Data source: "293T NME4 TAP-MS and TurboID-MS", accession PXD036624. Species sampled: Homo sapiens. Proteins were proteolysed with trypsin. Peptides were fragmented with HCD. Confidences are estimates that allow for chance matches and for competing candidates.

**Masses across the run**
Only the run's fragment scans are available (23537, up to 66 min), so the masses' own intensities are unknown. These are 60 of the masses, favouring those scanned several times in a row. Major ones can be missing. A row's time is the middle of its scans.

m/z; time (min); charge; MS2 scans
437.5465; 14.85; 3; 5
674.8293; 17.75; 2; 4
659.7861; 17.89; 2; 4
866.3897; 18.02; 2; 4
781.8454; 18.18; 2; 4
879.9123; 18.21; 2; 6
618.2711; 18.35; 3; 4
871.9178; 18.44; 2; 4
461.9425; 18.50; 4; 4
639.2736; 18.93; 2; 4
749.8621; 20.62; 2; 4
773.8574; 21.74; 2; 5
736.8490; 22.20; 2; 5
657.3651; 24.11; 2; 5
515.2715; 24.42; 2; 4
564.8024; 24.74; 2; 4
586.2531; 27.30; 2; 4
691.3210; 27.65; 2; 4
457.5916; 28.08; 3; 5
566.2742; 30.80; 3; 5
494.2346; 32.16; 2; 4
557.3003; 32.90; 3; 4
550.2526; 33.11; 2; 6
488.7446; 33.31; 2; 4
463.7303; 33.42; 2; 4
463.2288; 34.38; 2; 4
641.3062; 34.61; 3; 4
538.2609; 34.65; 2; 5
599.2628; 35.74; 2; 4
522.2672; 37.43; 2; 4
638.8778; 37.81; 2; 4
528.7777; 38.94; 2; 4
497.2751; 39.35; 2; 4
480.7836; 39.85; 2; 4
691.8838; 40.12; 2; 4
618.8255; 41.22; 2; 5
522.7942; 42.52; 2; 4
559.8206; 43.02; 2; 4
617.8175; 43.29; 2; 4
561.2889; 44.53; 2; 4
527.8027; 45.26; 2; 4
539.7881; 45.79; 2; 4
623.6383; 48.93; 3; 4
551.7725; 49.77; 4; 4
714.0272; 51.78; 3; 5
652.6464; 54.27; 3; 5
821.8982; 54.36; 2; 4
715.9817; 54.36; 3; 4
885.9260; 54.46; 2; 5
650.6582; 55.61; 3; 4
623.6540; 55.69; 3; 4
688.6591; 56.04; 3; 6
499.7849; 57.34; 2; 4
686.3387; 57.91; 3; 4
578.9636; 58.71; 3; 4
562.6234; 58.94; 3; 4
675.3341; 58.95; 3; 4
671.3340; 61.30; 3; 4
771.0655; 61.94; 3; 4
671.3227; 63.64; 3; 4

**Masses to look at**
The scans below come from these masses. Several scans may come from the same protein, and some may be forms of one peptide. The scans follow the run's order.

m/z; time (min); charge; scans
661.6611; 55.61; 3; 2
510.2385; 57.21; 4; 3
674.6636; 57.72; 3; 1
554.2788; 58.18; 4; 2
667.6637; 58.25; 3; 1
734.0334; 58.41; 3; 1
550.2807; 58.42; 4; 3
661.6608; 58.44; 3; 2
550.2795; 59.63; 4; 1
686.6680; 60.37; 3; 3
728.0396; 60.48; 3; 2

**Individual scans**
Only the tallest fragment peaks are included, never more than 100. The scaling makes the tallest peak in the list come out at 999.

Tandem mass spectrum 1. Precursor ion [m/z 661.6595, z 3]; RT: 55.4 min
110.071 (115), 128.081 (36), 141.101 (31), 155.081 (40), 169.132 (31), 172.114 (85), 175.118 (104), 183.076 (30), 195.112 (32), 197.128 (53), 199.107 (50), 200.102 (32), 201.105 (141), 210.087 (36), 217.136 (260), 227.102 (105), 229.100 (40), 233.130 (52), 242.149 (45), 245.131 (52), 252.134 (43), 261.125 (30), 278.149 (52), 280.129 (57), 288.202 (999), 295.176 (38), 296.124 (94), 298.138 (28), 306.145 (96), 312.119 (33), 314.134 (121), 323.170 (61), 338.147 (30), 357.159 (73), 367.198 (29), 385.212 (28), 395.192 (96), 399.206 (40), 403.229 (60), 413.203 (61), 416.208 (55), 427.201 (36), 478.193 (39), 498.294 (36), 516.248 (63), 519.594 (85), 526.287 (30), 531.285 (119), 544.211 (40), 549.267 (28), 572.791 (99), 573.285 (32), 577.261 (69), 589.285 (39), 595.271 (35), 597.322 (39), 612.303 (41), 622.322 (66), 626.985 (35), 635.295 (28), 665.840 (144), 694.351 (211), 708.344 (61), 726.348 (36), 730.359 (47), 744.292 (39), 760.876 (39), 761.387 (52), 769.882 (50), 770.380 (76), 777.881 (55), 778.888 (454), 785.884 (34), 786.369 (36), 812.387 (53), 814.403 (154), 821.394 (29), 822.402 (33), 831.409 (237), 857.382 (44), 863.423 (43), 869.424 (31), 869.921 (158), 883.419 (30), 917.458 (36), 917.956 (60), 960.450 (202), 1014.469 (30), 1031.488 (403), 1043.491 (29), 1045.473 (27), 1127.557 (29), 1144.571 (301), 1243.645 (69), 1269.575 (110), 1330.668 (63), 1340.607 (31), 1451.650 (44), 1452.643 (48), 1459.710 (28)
Identified fragments: 175.118 (y1 +R) | 288.202 (y2 +L) | 403.229 (y3 +D) | 531.285 (y4 +Q) | 694.351 (y5 +Y) | 831.409 (y6 +H) | 416.208 (y6^2+) | 960.450 (y7 +E) | 1031.488 (y8 +A) | 516.248 (y8^2+) | 1144.571 (y9 +L) | 572.791 (y9^2+) | 1243.645 (y10 +V) | 622.322 (y10^2+) | 1330.668 (y11 +S) | 665.840 (y11^2+) | 1459.710 (y12 +E) | 730.359 (y12^2+) | 778.888 (y13^2+ +P) | 814.403 (y14^2+ +A) | 869.921 (y15^2+ +Q[Ammonia-loss]) | 245.131 (b2 +ML) | 427.201 (b4 +Q[Ammonia-loss]A) | 1014.469 (y8-17) | 769.882 (y13-18^2+) | 770.380 (y13-17^2+) | 917.458 (y16-18^2+) | 917.956 (y16-17^2+) | 217.136 (a2) | 399.206 (a4) | 155.081 (int(Q[Ammonia-loss]A-28)) | 183.076 (int(Q[Ammonia-loss]A)) | 199.107 (int(PE-28)) | 227.102 (int(PE)) | 280.129 (int(Q[Ammonia-loss]AP)) | 296.124 (int(PES-18)) | 298.138 (int(APE)) | 314.134 (int(PES)) | 338.147 (int(AEH)) | 413.203 (int(PESV)) | 526.287 (int(PESVL)) | 544.211 (int(HYQD)) | 597.322 (int(PESVLA)) | 110.071 (Imm-H)
Interpretation: MLQ[Ammonia-loss]APESVLAEHYQDLR
Confidence in the match: 0.90
Source protein: Nucleoside diphosphate kinase, mitochondrial (NME4, O00746)

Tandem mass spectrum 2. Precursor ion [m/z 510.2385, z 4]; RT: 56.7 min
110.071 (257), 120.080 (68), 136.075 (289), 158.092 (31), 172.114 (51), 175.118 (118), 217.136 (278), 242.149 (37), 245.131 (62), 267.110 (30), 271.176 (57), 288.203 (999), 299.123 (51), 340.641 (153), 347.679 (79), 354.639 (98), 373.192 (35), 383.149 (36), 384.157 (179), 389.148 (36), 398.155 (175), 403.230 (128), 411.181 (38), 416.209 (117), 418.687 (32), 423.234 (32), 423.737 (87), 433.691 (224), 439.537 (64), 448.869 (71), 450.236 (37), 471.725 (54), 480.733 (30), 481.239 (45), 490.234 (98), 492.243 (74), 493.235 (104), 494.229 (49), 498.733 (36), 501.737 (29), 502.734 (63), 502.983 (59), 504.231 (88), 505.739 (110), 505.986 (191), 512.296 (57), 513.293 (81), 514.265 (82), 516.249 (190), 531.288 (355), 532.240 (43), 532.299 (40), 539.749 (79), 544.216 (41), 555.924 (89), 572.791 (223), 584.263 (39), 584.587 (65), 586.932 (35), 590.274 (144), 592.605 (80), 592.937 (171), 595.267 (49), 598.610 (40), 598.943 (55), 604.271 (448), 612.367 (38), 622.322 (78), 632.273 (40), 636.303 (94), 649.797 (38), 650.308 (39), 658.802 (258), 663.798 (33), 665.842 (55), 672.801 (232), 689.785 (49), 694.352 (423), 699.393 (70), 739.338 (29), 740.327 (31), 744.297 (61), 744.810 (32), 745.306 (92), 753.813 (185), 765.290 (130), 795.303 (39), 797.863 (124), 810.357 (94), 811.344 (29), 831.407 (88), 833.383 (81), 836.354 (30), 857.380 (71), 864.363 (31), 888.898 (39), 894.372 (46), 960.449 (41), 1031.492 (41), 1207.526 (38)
Against scan 1, this peptide measures about 54.97 Da heavier. The peaks in common include scan 1's y6, y6^2+, y7, y8, y8^2+, y9^2+, y10^2+ and y11^2+.
Identified fragments: 175.118 (y1 +R) | 288.203 (y2 +L) | 403.230 (y3 +D) | 531.288 (y4 +Q) | 694.352 (y5 +Y) | 347.679 (y5^2+) | 831.407 (y6 +H) | 416.209 (y6^2+) | 960.449 (y7 +E) | 480.733 (y7^2+) | 1031.492 (y8 +A) | 516.249 (y8^2+) | 572.791 (y9^2+ +L) | 622.322 (y10^2+ +V) | 665.842 (y11^2+ +S) | 797.863 (y13^2+ +PE[Cation:Ca]) | 532.240 (y13^3+) | 833.383 (y14^2+ +A) | 555.924 (y14^3+) | 598.610 (y15^3+ +Q) | 636.303 (y16^3+ +L) | 245.131 (b2 +ML) | 373.192 (b3 +Q) | 795.303 (b7) | 894.372 (b8 +V) | 1207.526 (b11 +LAE) | 672.801 (b12^2+ +H) | 158.092 (y1-17) | 271.176 (y2-17) | 514.265 (y4-17) | 471.725 (y7-18^2+) | 740.327 (y12-18^2+) | 888.898 (y15-17^2+) | 663.798 (b12-18^2+) | 217.136 (a2) | 505.739 (prec-18^4+) | 505.986 (prec-17^4+) | 242.149 (int(LQ)) | 267.110 (int(EH)) | 544.216 (int(HYQD)) | 110.071 (Imm-H) | 136.075 (Imm-Y) | 598.943 (y15^3+ M+1)
Interpretation: MLQAPESVLAEHYQDLR with a calcium ion in place of two protons (+37.947 Da); the site is not settled
Confidence in the match: 0.90
Source protein: Nucleoside diphosphate kinase, mitochondrial (NME4, O00746)

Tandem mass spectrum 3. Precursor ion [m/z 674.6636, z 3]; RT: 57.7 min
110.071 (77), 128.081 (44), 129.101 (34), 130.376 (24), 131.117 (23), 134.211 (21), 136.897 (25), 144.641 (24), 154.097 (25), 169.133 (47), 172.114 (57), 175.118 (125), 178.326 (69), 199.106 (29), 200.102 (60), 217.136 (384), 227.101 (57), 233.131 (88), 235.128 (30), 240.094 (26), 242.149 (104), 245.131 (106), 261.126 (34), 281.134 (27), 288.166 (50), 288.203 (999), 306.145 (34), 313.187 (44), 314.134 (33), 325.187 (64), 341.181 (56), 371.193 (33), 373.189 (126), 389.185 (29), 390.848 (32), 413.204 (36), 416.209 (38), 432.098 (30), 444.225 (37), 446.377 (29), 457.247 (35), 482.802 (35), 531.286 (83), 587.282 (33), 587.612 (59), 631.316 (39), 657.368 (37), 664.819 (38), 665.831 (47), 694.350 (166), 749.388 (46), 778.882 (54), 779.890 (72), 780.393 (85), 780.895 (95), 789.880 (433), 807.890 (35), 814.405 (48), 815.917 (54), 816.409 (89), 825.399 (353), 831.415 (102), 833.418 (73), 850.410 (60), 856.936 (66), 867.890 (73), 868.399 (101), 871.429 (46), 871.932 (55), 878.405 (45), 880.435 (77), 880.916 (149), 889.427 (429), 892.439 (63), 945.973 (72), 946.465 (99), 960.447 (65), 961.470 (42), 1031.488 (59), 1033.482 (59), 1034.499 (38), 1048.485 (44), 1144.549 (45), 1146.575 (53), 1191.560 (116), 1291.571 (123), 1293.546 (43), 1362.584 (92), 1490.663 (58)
Relative to scan 2, the neutral mass is about 15.96 Da lighter. Shared peaks include scan 2's y2, y4, y5, y6, y6^2+, y7, y8 and y11^2+. Shifted by that mass, divided by the ion's charge: scan 2's b8 to 878.405, b11 to 1191.560, b12^2+ to 664.819, y13^2+ to 789.880, y14^2+ to 825.399.
Identified fragments: 175.118 (y1 +R) | 288.203 (y2 +L) | 531.286 (y4 +QD) | 694.350 (y5 +Y) | 831.415 (y6 +H) | 416.209 (y6^2+) | 960.447 (y7 +E) | 1031.488 (y8 +A) | 665.831 (y11^2+ +SVL) | 789.880 (y13^2+ +PE[Cation:Na]) | 825.399 (y14^2+ +A) | 889.427 (y15^2+ +Q) | 945.973 (y16^2+ +L) | 245.131 (b2 +ML) | 373.189 (b3 +Q) | 444.225 (b4 +A) | 878.405 (b8) | 1191.560 (b11 +LAE) | 664.819 (b12^2+ +H) | 867.890 (b15^2+ +YQD) | 880.435 (y15-18^2+) | 880.916 (y15-17^2+) | 217.136 (a2) | 850.410 (a8) | 200.102 (int(QA)) | 242.149 (int(LQ)) | 313.187 (int(LQA)) | 110.071 (Imm-H) | 868.399 (b15^2+ M+1)
Interpretation: MLQAPESVLAEHYQDLR and a sodium ion in place of a proton (+21.982 Da), position not fixed by the fragments
Confidence in the match: 0.90
Source protein: Nucleoside diphosphate kinase, mitochondrial (NME4, O00746)

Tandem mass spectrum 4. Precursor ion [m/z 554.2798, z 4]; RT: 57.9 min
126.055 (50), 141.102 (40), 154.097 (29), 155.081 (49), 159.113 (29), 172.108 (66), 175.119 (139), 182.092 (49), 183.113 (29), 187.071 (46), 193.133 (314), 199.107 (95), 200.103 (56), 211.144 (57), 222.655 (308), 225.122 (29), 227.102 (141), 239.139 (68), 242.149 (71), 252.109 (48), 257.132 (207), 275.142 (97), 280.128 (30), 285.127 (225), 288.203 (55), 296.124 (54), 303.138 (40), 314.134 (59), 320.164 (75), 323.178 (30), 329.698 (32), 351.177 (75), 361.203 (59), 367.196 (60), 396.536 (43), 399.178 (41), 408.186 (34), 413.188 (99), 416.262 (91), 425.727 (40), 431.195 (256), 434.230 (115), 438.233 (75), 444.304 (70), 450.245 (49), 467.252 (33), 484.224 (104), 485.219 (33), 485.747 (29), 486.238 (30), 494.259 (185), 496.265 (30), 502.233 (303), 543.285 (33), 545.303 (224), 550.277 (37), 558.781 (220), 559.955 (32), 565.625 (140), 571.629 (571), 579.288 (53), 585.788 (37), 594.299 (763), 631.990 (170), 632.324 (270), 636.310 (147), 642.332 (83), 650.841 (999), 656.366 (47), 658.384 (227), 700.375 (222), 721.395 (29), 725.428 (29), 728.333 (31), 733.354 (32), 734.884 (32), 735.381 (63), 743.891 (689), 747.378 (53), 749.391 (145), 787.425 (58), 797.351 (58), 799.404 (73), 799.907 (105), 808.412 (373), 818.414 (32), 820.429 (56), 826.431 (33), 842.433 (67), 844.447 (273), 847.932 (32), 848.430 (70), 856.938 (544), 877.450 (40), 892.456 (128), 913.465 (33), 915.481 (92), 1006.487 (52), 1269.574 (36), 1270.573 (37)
Identified fragments: 175.119 (y1 +R) | 444.304 (y3 +LR) | 222.655 (y3^2+) | 425.727 (y6^2+ +YQD) | 494.259 (y7^2+ +H) | 558.781 (y8^2+ +E) | 594.299 (y9^2+ +A) | 396.536 (y9^3+) | 650.841 (y10^2+ +L) | 434.230 (y10^3+) | 700.375 (y11^2+ +V) | 467.252 (y11^3+) | 743.891 (y12^2+ +S) | 496.265 (y12^3+) | 808.412 (y13^2+ +E) | 856.938 (y14^2+ +P) | 571.629 (y14^3+) | 892.456 (y15^2+ +A) | 303.138 (b2 +[Acetyl]-M[Oxidation]L) | 431.195 (b3 +Q) | 502.233 (b4 +A) | 728.333 (b6 +PE) | 485.747 (y7-17^2+) | 585.788 (y9-17^2+) | 642.332 (y10-17^2+) | 734.884 (y12-18^2+) | 735.381 (y12-17^2+) | 799.404 (y13-18^2+) | 799.907 (y13-17^2+) | 847.932 (y14-18^2+) | 848.430 (y14-17^2+) | 239.139 (b2-64) | 285.127 (b2-18) | 367.196 (b3-64) | 413.188 (b3-18) | 438.233 (b4-64) | 484.224 (b4-18) | 797.351 (b7-18) | 275.142 (a2) | 172.108 (int(QA-28)) | 199.107 (int(PE-28)) | 200.103 (int(QA)) | 227.102 (int(PE)) | 242.149 (int(LQ)) | 296.124 (int(PES-18)) | 314.134 (int(PES))
Interpretation: [Acetyl]-M[Oxidation]LQAPESVLAEHYQDLRR
Confidence in the match: 0.75
Source protein: Nucleoside diphosphate kinase, mitochondrial (NME4, O00746), if the peptide is right

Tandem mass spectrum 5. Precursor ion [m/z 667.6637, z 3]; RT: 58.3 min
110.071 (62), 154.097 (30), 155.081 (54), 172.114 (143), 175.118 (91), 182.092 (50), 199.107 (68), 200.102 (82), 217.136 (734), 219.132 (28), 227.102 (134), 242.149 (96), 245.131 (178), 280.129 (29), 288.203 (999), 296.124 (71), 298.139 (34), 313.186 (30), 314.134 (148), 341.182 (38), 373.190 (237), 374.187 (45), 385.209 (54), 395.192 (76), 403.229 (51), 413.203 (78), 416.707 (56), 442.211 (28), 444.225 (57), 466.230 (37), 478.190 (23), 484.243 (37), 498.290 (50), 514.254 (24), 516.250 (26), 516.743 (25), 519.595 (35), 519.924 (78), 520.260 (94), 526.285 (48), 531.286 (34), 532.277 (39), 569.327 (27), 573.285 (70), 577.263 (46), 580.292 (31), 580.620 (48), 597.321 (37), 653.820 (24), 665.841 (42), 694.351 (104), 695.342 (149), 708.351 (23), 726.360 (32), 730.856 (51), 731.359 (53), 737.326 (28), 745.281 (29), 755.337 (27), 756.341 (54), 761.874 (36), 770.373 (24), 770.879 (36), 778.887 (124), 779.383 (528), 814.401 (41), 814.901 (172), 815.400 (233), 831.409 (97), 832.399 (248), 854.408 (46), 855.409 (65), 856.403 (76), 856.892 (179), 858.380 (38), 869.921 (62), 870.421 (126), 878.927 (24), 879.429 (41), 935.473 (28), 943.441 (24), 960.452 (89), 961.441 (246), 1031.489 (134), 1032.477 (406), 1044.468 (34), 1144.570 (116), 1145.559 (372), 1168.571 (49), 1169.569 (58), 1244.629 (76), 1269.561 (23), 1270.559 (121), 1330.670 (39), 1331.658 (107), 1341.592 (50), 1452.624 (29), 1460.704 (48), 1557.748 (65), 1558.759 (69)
Relative to scan 1, this peptide measures about 18.01 Da heavier. Recurring here: scan 1's b2, y1, y2 and y3. Moved by the same mass, divided by the ion's charge: that scan's y15^2+ to 878.927.
Identified fragments: 175.118 (y1 +R) | 288.203 (y2 +L) | 403.229 (y3 +D) | 532.277 (y4 +Q[Deamidated]) | 695.342 (y5 +Y) | 832.399 (y6 +H) | 416.707 (y6^2+) | 961.441 (y7 +E) | 1032.477 (y8 +A) | 516.743 (y8^2+) | 1145.559 (y9 +L) | 573.285 (y9^2+) | 1244.629 (y10 +V) | 1331.658 (y11 +S) | 1460.704 (y12 +E) | 730.856 (y12^2+) | 1557.748 (y13 +P) | 779.383 (y13^2+) | 814.901 (y14^2+ +A) | 878.927 (y15^2+ +Q) | 935.473 (y16^2+ +L) | 245.131 (b2 +ML) | 373.190 (b3 +Q) | 444.225 (b4 +A) | 1169.569 (b11) | 653.820 (b12^2+ +H) | 514.254 (y4-18) | 943.441 (y7-18) | 770.373 (y13-18^2+) | 770.879 (y13-17^2+) | 869.921 (y15-18^2+) | 870.421 (y15-17^2+) | 726.360 (b13-18^2+) | 217.136 (a2) | 199.107 (int(PE-28)) | 200.102 (int(QA)) | 227.102 (int(PE)) | 242.149 (int(LQ)) | 280.129 (int(APE-18)) | 296.124 (int(PES-18)) | 298.139 (int(APE)) | 313.186 (int(LQA)) | 314.134 (int(PES)) | 413.203 (int(PESV)) | 526.285 (int(PESVL)) | 597.321 (int(PESVLA)) | 110.071 (Imm-H) | 731.359 (y12^2+ M+1) | 815.400 (y14^2+ M+1) | 879.429 (y15^2+ M+1) | 1558.759 (y13 M+1)
Interpretation: MLQAPESVLAEHYQ[Deamidated]DLR
Confidence in the match: 0.95
Source protein: Nucleoside diphosphate kinase, mitochondrial (NME4, O00746)

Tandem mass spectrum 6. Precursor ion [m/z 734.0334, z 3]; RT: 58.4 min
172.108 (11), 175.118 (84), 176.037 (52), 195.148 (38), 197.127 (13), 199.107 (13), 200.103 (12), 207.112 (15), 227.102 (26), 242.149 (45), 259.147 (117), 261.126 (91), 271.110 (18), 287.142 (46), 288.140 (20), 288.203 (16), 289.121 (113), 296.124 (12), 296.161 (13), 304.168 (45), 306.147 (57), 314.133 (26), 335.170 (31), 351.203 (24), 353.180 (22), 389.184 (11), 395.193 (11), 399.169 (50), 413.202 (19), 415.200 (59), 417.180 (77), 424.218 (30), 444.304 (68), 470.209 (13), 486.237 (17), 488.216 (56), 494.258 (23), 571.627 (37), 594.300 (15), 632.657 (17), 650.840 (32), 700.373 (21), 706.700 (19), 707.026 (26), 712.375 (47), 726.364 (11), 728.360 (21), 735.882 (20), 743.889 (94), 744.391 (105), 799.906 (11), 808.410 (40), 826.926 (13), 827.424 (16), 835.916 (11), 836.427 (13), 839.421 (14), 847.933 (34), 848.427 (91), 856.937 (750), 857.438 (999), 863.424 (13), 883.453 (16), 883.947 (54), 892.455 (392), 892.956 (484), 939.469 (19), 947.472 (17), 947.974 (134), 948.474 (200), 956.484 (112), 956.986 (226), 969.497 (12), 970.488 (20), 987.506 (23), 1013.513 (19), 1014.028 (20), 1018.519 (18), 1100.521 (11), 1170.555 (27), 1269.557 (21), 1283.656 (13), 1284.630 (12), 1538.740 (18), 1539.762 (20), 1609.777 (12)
Identified fragments: 175.118 (y1 +R) | 444.304 (y3 +LR) | 987.506 (y7) | 494.258 (y7^2+) | 594.300 (y9^2+ +AE) | 650.840 (y10^2+ +L) | 700.373 (y11^2+ +V) | 743.889 (y12^2+ +S) | 808.410 (y13^2+ +E) | 856.937 (y14^2+ +P) | 892.455 (y15^2+ +A) | 956.484 (y16^2+ +Q) | 176.037 (b1 +[Formyl]-M[Oxidation]) | 289.121 (b2 +L) | 417.180 (b3 +Q) | 488.216 (b4 +A) | 969.497 (y7-18) | 970.488 (y7-17) | 1170.555 (y9-17) | 1283.656 (y10-17) | 847.933 (y14-18^2+) | 848.427 (y14-17^2+) | 883.453 (y15-18^2+) | 883.947 (y15-17^2+) | 947.472 (y16-18^2+) | 947.974 (y16-17^2+) | 271.110 (b2-18) | 353.180 (b3-64) | 399.169 (b3-18) | 424.218 (b4-64) | 470.209 (b4-18) | 261.126 (a2) | 389.184 (a3) | 728.360 (prec-17^3+) | 172.108 (int(QA-28)) | 199.107 (int(PE-28)) | 200.103 (int(QA)) | 227.102 (int(PE)) | 242.149 (int(LQ)) | 296.124 (int(PES-18)) | 314.133 (int(PES)) | 413.202 (int(PESV)) | 744.391 (y12^2+ M+1) | 857.438 (y14^2+ M+1) | 892.956 (y15^2+ M+1) | 948.474 (y16-17^2+ M+1) | 956.986 (y16^2+ M+1)
Interpretation: [Formyl]-M[Oxidation]LQAPESVLAEHYQDLRR
Confidence in the match: 0.85
Source protein: Nucleoside diphosphate kinase, mitochondrial (NME4, O00746)

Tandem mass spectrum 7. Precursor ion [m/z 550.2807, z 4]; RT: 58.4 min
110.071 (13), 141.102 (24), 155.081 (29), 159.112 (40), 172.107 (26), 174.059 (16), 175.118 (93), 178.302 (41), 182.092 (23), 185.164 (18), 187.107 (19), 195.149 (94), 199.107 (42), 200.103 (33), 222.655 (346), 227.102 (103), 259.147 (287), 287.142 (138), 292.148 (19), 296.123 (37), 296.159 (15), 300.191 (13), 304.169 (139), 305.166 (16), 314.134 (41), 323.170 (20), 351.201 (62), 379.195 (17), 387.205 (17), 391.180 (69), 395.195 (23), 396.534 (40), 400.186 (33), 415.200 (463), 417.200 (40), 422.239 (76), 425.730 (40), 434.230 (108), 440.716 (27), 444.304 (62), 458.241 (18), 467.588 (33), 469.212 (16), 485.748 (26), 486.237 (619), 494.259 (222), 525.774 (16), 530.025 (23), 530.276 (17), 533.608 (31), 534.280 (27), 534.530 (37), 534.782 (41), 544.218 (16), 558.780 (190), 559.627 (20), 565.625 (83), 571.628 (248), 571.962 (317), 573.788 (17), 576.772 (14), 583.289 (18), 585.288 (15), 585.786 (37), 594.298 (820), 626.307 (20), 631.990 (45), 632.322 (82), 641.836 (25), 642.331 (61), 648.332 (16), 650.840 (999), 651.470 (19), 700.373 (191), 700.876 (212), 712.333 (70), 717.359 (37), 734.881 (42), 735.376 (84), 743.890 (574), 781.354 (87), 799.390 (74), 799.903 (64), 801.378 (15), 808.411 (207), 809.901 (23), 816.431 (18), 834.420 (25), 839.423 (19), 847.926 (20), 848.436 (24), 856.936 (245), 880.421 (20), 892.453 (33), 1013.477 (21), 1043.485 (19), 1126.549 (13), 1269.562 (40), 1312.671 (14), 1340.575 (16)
Relative to scan 6, this peptide measures about 1.98 Da lighter. Shared peaks include that scan's y7^2+, y9^2+, y10^2+, y11^2+, y12^2+, y13^2+, y14^2+ and y15^2+. Shifted by that mass: scan 6's b2 to 287.142, b3 to 415.200, b4 to 486.237.
Identified fragments: 175.118 (y1 +R) | 444.304 (y3 +LR) | 222.655 (y3^2+) | 425.730 (y6^2+ +YQD) | 494.259 (y7^2+ +H) | 558.780 (y8^2+ +E) | 594.298 (y9^2+ +A) | 396.534 (y9^3+) | 650.840 (y10^2+ +L) | 434.230 (y10^3+) | 700.373 (y11^2+ +V) | 743.890 (y12^2+ +S) | 808.411 (y13^2+ +E) | 856.936 (y14^2+ +P) | 571.628 (y14^3+) | 892.453 (y15^2+ +A) | 174.059 (b1 +[Delta:H(2)C(2)]-M[Oxidation]) | 287.142 (b2 +L) | 415.200 (b3 +Q) | 486.237 (b4 +A) | 583.289 (b5 +P) | 712.333 (b6 +E) | 485.748 (y7-17^2+) | 585.288 (y9-18^2+) | 585.786 (y9-17^2+) | 641.836 (y10-18^2+) | 642.331 (y10-17^2+) | 734.881 (y12-18^2+) | 735.376 (y12-17^2+) | 799.903 (y13-17^2+) | 847.926 (y14-18^2+) | 351.201 (b3-64) | 422.239 (b4-64) | 469.212 (b4-17) | 648.332 (b6-64) | 781.354 (b7-18) | 880.421 (b8-18) | 259.147 (a2) | 387.205 (a3) | 458.241 (a4) | 534.280 (prec-64^4+) | 159.112 (int(SV-28)) | 172.107 (int(QA-28)) | 187.107 (int(SV)) | 199.107 (int(PE-28)) | 200.103 (int(QA)) | 227.102 (int(PE)) | 296.123 (int(PES-18)) | 300.191 (int(SVL)) | 314.134 (int(PES)) | 110.071 (Imm-H) | 534.530 (prec-64^4+ M+1) | 534.782 (prec-64^4+ M+2) | 571.962 (y14^3+ M+1) | 700.876 (y11^2+ M+1)
Interpretation: [Delta:H(2)C(2)]-M[Oxidation]LQAPESVLAEHYQDLRR
Confidence in the match: 0.90
Source protein: Nucleoside diphosphate kinase, mitochondrial (NME4, O00746)

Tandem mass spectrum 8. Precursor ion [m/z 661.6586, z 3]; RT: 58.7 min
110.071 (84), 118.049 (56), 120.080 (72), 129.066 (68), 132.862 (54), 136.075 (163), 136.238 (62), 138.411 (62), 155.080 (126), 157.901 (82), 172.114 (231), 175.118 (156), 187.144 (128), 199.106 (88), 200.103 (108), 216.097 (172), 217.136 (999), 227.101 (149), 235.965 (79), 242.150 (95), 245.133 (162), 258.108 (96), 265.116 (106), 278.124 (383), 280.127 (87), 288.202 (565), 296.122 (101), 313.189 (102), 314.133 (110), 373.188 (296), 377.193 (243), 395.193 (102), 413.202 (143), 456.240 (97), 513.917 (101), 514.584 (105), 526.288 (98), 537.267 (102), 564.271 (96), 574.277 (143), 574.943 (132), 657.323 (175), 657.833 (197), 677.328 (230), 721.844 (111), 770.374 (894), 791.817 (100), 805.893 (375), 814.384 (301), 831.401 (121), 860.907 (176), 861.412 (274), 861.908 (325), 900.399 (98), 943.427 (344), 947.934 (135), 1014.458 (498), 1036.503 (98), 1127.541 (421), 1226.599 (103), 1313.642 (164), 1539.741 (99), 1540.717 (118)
Same precursor as scan 1, but 3 min later. A modification may sit on another residue here, which would move the fragments between the two sites. Recurring here: scan 1's b2, y1 and y2.
Identified fragments: 175.118 (y1 +R) | 288.202 (y2 +L) | 677.328 (y5 +YQ[Ammonia-loss]D) | 814.384 (y6 +H) | 943.427 (y7 +E) | 1014.458 (y8 +A) | 1127.541 (y9 +L) | 564.271 (y9^2+) | 1226.599 (y10 +V) | 1313.642 (y11 +S) | 657.323 (y11^2+) | 721.844 (y12^2+ +E) | 1539.741 (y13 +P) | 770.374 (y13^2+) | 805.893 (y14^2+ +A) | 245.133 (b2 +ML) | 373.188 (b3 +Q) | 860.907 (y15-18^2+) | 861.412 (y15-17^2+) | 217.136 (a2) | 199.106 (int(PE-28)) | 200.103 (int(QA)) | 227.101 (int(PE)) | 242.150 (int(LQ)) | 296.122 (int(PES-18)) | 314.133 (int(PES)) | 413.202 (int(PESV)) | 526.288 (int(PESVL)) | 110.071 (Imm-H) | 136.075 (Imm-Y) | 861.908 (y15-17^2+ M+1)
Interpretation: MLQAPESVLAEHYQ[Ammonia-loss]DLR
Confidence in the match: 0.70
Source protein: Nucleoside diphosphate kinase, mitochondrial (NME4, O00746), if the peptide is right

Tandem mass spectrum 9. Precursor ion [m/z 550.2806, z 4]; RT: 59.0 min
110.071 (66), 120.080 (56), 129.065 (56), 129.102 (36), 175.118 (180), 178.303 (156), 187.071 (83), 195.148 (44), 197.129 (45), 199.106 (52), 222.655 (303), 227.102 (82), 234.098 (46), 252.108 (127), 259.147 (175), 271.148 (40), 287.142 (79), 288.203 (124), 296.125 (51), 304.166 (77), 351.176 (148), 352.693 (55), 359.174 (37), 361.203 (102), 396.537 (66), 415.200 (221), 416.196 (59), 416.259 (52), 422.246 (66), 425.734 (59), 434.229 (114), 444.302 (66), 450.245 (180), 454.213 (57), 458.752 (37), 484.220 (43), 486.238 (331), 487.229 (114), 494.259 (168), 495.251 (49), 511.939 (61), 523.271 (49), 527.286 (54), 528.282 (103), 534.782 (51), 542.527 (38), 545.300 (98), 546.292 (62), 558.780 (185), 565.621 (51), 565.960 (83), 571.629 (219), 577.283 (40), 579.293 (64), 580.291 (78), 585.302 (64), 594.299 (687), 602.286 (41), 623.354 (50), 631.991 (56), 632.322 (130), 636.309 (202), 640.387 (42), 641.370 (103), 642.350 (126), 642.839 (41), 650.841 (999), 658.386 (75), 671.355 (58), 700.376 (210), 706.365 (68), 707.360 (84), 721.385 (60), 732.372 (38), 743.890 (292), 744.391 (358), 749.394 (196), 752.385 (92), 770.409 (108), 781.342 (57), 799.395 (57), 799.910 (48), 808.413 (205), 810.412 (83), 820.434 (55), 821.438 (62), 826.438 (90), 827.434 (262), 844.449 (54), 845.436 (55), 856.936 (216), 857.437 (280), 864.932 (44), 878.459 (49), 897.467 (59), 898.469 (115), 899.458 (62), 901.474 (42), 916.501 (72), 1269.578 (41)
Same precursor as scan 7. Recurring here: that scan's y9^3+, y10^2+, y10^3+, y11^2+, y12^2+, y13^2+, y14^2+ and y14^3+.
Identified fragments: 175.118 (y1 +R) | 444.302 (y3 +LR) | 222.655 (y3^2+) | 425.734 (y6^2+ +YQD) | 494.259 (y7^2+ +H) | 558.780 (y8^2+ +E) | 594.299 (y9^2+ +A) | 396.537 (y9^3+) | 650.841 (y10^2+ +L) | 434.229 (y10^3+) | 700.376 (y11^2+ +V) | 743.890 (y12^2+ +S) | 808.413 (y13^2+ +E) | 856.936 (y14^2+ +P) | 571.629 (y14^3+) | 287.142 (b2 +[Delta:H(2)C(2)]-M[Oxidation]L) | 415.200 (b3 +Q) | 486.238 (b4 +A) | 259.147 (a2) | 199.106 (int(PE-28)) | 227.102 (int(PE)) | 110.071 (Imm-H) | 744.391 (y12^2+ M+1) | 857.437 (y14^2+ M+1)
Interpretation: [Delta:H(2)C(2)]-M[Oxidation]LQAPESVLAEHYQDLRR
Confidence in the match: 0.90
Source protein: Nucleoside diphosphate kinase, mitochondrial (NME4, O00746)

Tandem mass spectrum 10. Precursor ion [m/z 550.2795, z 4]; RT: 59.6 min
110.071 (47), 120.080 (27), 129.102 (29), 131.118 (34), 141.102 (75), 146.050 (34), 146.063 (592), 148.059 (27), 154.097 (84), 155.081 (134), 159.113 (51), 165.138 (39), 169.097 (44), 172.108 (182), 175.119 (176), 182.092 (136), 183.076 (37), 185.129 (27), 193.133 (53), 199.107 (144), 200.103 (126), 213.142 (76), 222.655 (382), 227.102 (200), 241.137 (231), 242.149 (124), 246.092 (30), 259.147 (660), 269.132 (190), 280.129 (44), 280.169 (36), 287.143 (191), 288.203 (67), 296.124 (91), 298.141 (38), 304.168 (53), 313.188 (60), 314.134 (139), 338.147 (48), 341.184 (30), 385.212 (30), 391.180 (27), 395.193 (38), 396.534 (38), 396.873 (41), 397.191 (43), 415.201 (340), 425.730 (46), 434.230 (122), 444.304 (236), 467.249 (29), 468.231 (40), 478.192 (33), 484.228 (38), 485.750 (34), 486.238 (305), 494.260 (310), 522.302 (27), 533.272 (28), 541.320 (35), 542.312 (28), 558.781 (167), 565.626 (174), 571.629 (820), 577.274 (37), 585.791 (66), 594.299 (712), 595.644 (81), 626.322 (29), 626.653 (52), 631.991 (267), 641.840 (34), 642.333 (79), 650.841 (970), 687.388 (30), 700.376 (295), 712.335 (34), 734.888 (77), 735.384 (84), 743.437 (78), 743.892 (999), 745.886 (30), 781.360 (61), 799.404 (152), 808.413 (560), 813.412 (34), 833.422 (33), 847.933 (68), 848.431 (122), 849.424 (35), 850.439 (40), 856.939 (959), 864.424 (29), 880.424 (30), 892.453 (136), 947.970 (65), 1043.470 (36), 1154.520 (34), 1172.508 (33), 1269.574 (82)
The same precursor as scan 9. A modification may sit on another residue here, which would move the fragments between the two sites. Recurring here: scan 9's y9^3+, y10^2+, y10^3+, y11^2+, y12^2+, y13^2+, y14^2+ and y14^3+.
Identified fragments: 175.119 (y1 +R) | 444.304 (y3 +LR) | 222.655 (y3^2+) | 280.169 (y4^2+ +D) | 687.388 (y5 +Q) | 425.730 (y6^2+ +Y) | 494.260 (y7^2+ +H) | 558.781 (y8^2+ +E) | 594.299 (y9^2+ +A) | 396.534 (y9^3+) | 650.841 (y10^2+ +L) | 434.230 (y10^3+) | 700.376 (y11^2+ +V) | 467.249 (y11^3+) | 743.892 (y12^2+ +S) | 808.413 (y13^2+ +E) | 856.939 (y14^2+ +P) | 571.629 (y14^3+) | 892.453 (y15^2+ +A) | 287.143 (b2 +[Acetyl]-ML) | 415.201 (b3 +Q) | 486.238 (b4 +A) | 712.335 (b6 +PE) | 541.320 (y4-18) | 833.422 (y6-17) | 485.750 (y7-17^2+) | 585.791 (y9-17^2+) | 641.840 (y10-18^2+) | 642.333 (y10-17^2+) | 734.888 (y12-18^2+) | 735.384 (y12-17^2+) | 799.404 (y13-18^2+) | 847.933 (y14-18^2+) | 848.431 (y14-17^2+) | 947.970 (y16-17^2+) | 269.132 (b2-18) | 397.191 (b3-18) | 468.231 (b4-18) | 781.360 (b7-18) | 880.424 (b8-18) | 146.063 (a1) | 259.147 (a2) | 141.102 (int(AP-28)) | 169.097 (int(AP)) | 172.108 (int(QA-28)) | 185.129 (int(LA)) | 199.107 (int(PE-28)) | 200.103 (int(QA)) | 227.102 (int(PE)) | 242.149 (int(LQ)) | 280.129 (int(APE-18)) | 296.124 (int(PES-18)) | 298.141 (int(APE)) | 313.188 (int(LQA)) | 314.134 (int(PES)) | 338.147 (int(AEH)) | 110.071 (Imm-H)
Interpretation: [Acetyl]-MLQAPESVLAEHYQDLRR
Confidence in the match: 0.65
Source protein: Nucleoside diphosphate kinase, mitochondrial (NME4, O00746), if the peptide is right

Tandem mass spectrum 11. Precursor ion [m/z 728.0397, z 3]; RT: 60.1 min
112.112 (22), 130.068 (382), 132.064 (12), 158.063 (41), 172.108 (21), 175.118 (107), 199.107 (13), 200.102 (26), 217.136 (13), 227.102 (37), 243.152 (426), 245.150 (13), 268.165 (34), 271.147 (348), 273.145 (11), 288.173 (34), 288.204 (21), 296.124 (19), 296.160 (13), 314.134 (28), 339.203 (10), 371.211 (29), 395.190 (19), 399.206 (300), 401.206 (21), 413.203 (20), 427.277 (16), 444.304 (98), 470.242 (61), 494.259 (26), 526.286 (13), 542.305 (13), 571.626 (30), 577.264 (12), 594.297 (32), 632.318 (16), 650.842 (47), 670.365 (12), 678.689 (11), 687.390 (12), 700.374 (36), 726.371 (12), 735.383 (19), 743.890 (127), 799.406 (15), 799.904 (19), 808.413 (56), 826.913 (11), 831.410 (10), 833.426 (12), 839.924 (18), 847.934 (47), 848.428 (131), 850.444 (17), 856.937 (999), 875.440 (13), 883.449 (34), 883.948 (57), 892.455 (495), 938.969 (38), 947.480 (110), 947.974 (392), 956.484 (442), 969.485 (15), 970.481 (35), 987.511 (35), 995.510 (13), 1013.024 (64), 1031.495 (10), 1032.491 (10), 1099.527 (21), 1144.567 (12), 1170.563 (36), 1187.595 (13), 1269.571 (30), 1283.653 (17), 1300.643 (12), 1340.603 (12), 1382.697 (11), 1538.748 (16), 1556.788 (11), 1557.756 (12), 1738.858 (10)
Against scan 9, this peptide measures about 16.00 Da lighter. Shared peaks include scan 9's y3, y7^2+, y9^2+, y10^2+, y11^2+, y12^2+, y13^2+ and y14^2+. Moved by the same mass: that scan's b2 to 271.147, b3 to 399.206, b4 to 470.242.
Identified fragments: 175.118 (y1 +R) | 444.304 (y3 +LR) | 687.390 (y5 +QD) | 850.444 (y6 +Y) | 987.511 (y7 +H) | 494.259 (y7^2+) | 1187.595 (y9 +AE) | 594.297 (y9^2+) | 650.842 (y10^2+ +L) | 700.374 (y11^2+ +V) | 743.890 (y12^2+ +S) | 808.413 (y13^2+ +E) | 856.937 (y14^2+ +P) | 892.455 (y15^2+ +A) | 956.484 (y16^2+ +Q) | 1013.024 (y17^2+ +L) | 158.063 (b1 +[Delta:H(2)C(2)]-M) | 271.147 (b2 +L) | 399.206 (b3 +Q) | 470.242 (b4 +A) | 427.277 (y3-17) | 542.305 (y4-17) | 670.365 (y5-17) | 833.426 (y6-17) | 970.481 (y7-17) | 1099.527 (y8-17) | 1170.563 (y9-17) | 1283.653 (y10-17) | 735.383 (y12-17^2+) | 799.406 (y13-18^2+) | 799.904 (y13-17^2+) | 847.934 (y14-18^2+) | 848.428 (y14-17^2+) | 883.449 (y15-18^2+) | 883.948 (y15-17^2+) | 947.480 (y16-18^2+) | 947.974 (y16-17^2+) | 130.068 (a1) | 243.152 (a2) | 371.211 (a3) | 172.108 (int(QA-28)) | 199.107 (int(PE-28)) | 200.102 (int(QA)) | 227.102 (int(PE)) | 296.124 (int(PES-18)) | 314.134 (int(PES)) | 413.203 (int(PESV)) | 526.286 (int(PESVL))
Interpretation: [Delta:H(2)C(2)]-MLQAPESVLAEHYQDLRR
Confidence in the match: 0.90
Source protein: Nucleoside diphosphate kinase, mitochondrial (NME4, O00746)

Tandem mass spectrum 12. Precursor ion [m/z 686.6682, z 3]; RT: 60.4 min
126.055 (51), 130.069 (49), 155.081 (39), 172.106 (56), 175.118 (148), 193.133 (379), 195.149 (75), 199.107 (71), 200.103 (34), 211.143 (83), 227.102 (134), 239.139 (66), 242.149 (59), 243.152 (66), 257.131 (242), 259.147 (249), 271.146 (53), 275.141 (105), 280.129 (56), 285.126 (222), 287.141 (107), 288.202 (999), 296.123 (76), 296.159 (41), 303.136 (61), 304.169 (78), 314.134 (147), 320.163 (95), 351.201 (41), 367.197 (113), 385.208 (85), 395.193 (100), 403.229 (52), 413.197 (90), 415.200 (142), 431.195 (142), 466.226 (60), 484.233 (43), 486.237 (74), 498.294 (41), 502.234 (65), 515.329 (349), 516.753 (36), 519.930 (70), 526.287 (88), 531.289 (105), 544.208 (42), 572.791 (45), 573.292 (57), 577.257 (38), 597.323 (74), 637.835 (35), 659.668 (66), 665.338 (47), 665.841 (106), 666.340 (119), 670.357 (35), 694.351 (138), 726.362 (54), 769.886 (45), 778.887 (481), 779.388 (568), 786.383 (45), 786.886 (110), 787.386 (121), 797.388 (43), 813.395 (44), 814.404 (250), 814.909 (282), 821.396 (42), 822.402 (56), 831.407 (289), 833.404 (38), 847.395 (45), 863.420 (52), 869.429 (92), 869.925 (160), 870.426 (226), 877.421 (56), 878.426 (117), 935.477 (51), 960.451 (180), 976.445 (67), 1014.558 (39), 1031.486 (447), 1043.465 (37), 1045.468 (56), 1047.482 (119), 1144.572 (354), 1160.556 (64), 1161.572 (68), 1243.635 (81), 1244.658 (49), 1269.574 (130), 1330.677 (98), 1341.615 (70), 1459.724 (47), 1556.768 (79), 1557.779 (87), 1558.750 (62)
Against scan 2, this peptide measures about 20.06 Da heavier. The peaks in common include that scan's y3, y4, y5, y6, y7, y8, y9^2+ and y11^2+.
Identified fragments: 175.118 (y1 +R) | 288.202 (y2 +L) | 403.229 (y3 +D) | 531.289 (y4 +Q) | 694.351 (y5 +Y) | 831.407 (y6 +H) | 960.451 (y7 +E) | 1031.486 (y8 +A) | 1144.572 (y9 +L) | 572.791 (y9^2+) | 1243.635 (y10 +V) | 1330.677 (y11 +S) | 665.841 (y11^2+) | 1459.724 (y12 +E) | 1556.768 (y13 +P) | 778.887 (y13^2+) | 814.404 (y14^2+ +A) | 878.426 (y15^2+ +Q) | 303.136 (b2 +[Acetyl]-M[Oxidation]L) | 431.195 (b3 +Q) | 502.234 (b4 +A) | 813.395 (y6-18) | 769.886 (y13-18^2+) | 869.429 (y15-18^2+) | 869.925 (y15-17^2+) | 239.139 (b2-64) | 285.126 (b2-18) | 367.197 (b3-64) | 275.141 (a2) | 665.338 (prec-64^3+) | 172.106 (int(QA-28)) | 199.107 (int(PE-28)) | 200.103 (int(QA)) | 227.102 (int(PE)) | 242.149 (int(LQ)) | 296.123 (int(PES-18)) | 314.134 (int(PES)) | 526.287 (int(PESVL)) | 597.323 (int(PESVLA)) | 573.292 (y9^2+ M+1) | 666.340 (y11^2+ M+1) | 779.388 (y13^2+ M+1) | 814.909 (y14^2+ M+1) | 870.426 (y15-17^2+ M+1) | 1557.779 (y13 M+1)
Interpretation: [Acetyl]-M[Oxidation]LQAPESVLAEHYQDLR
Confidence in the match: 0.80
Source protein: Nucleoside diphosphate kinase, mitochondrial (NME4, O00746), if the peptide is right

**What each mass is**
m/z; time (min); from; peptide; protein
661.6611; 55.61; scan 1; MLQ[Ammonia-loss]APESVLAEHYQDLR; NME4
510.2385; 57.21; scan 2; MLQAPESVLAEHYQDLR and a calcium ion in place of two protons (+37.947 Da), position not fixed by the fragments; NME4
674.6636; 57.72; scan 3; MLQAPESVLAEHYQDLR plus a sodium ion in place of a proton (+21.982 Da), site not determined; NME4
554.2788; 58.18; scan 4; [Acetyl]-M[Oxidation]LQAPESVLAEHYQDLRR (uncertain); NME4, if the peptide is right
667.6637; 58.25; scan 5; MLQAPESVLAEHYQ[Deamidated]DLR; NME4
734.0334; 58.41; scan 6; [Formyl]-M[Oxidation]LQAPESVLAEHYQDLRR; NME4
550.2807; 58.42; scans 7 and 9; [Delta:H(2)C(2)]-M[Oxidation]LQAPESVLAEHYQDLRR; NME4
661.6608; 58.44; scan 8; MLQAPESVLAEHYQ[Ammonia-loss]DLR (uncertain); NME4, if the peptide is right
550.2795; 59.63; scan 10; [Acetyl]-MLQAPESVLAEHYQDLRR (uncertain); NME4, if the peptide is right
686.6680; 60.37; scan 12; [Acetyl]-M[Oxidation]LQAPESVLAEHYQDLR (uncertain); NME4, if the peptide is right
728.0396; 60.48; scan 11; [Delta:H(2)C(2)]-MLQAPESVLAEHYQDLRR; NME4

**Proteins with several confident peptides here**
- Scans 1, 2, 3, 5, 6, 7, 9 and 11: 2 peptides of Nucleoside diphosphate kinase, mitochondrial (NME4, O00746). These scans cover residues 73-90 of its 187 residues. Scans 4, 8, 10 and 12 may belong here too.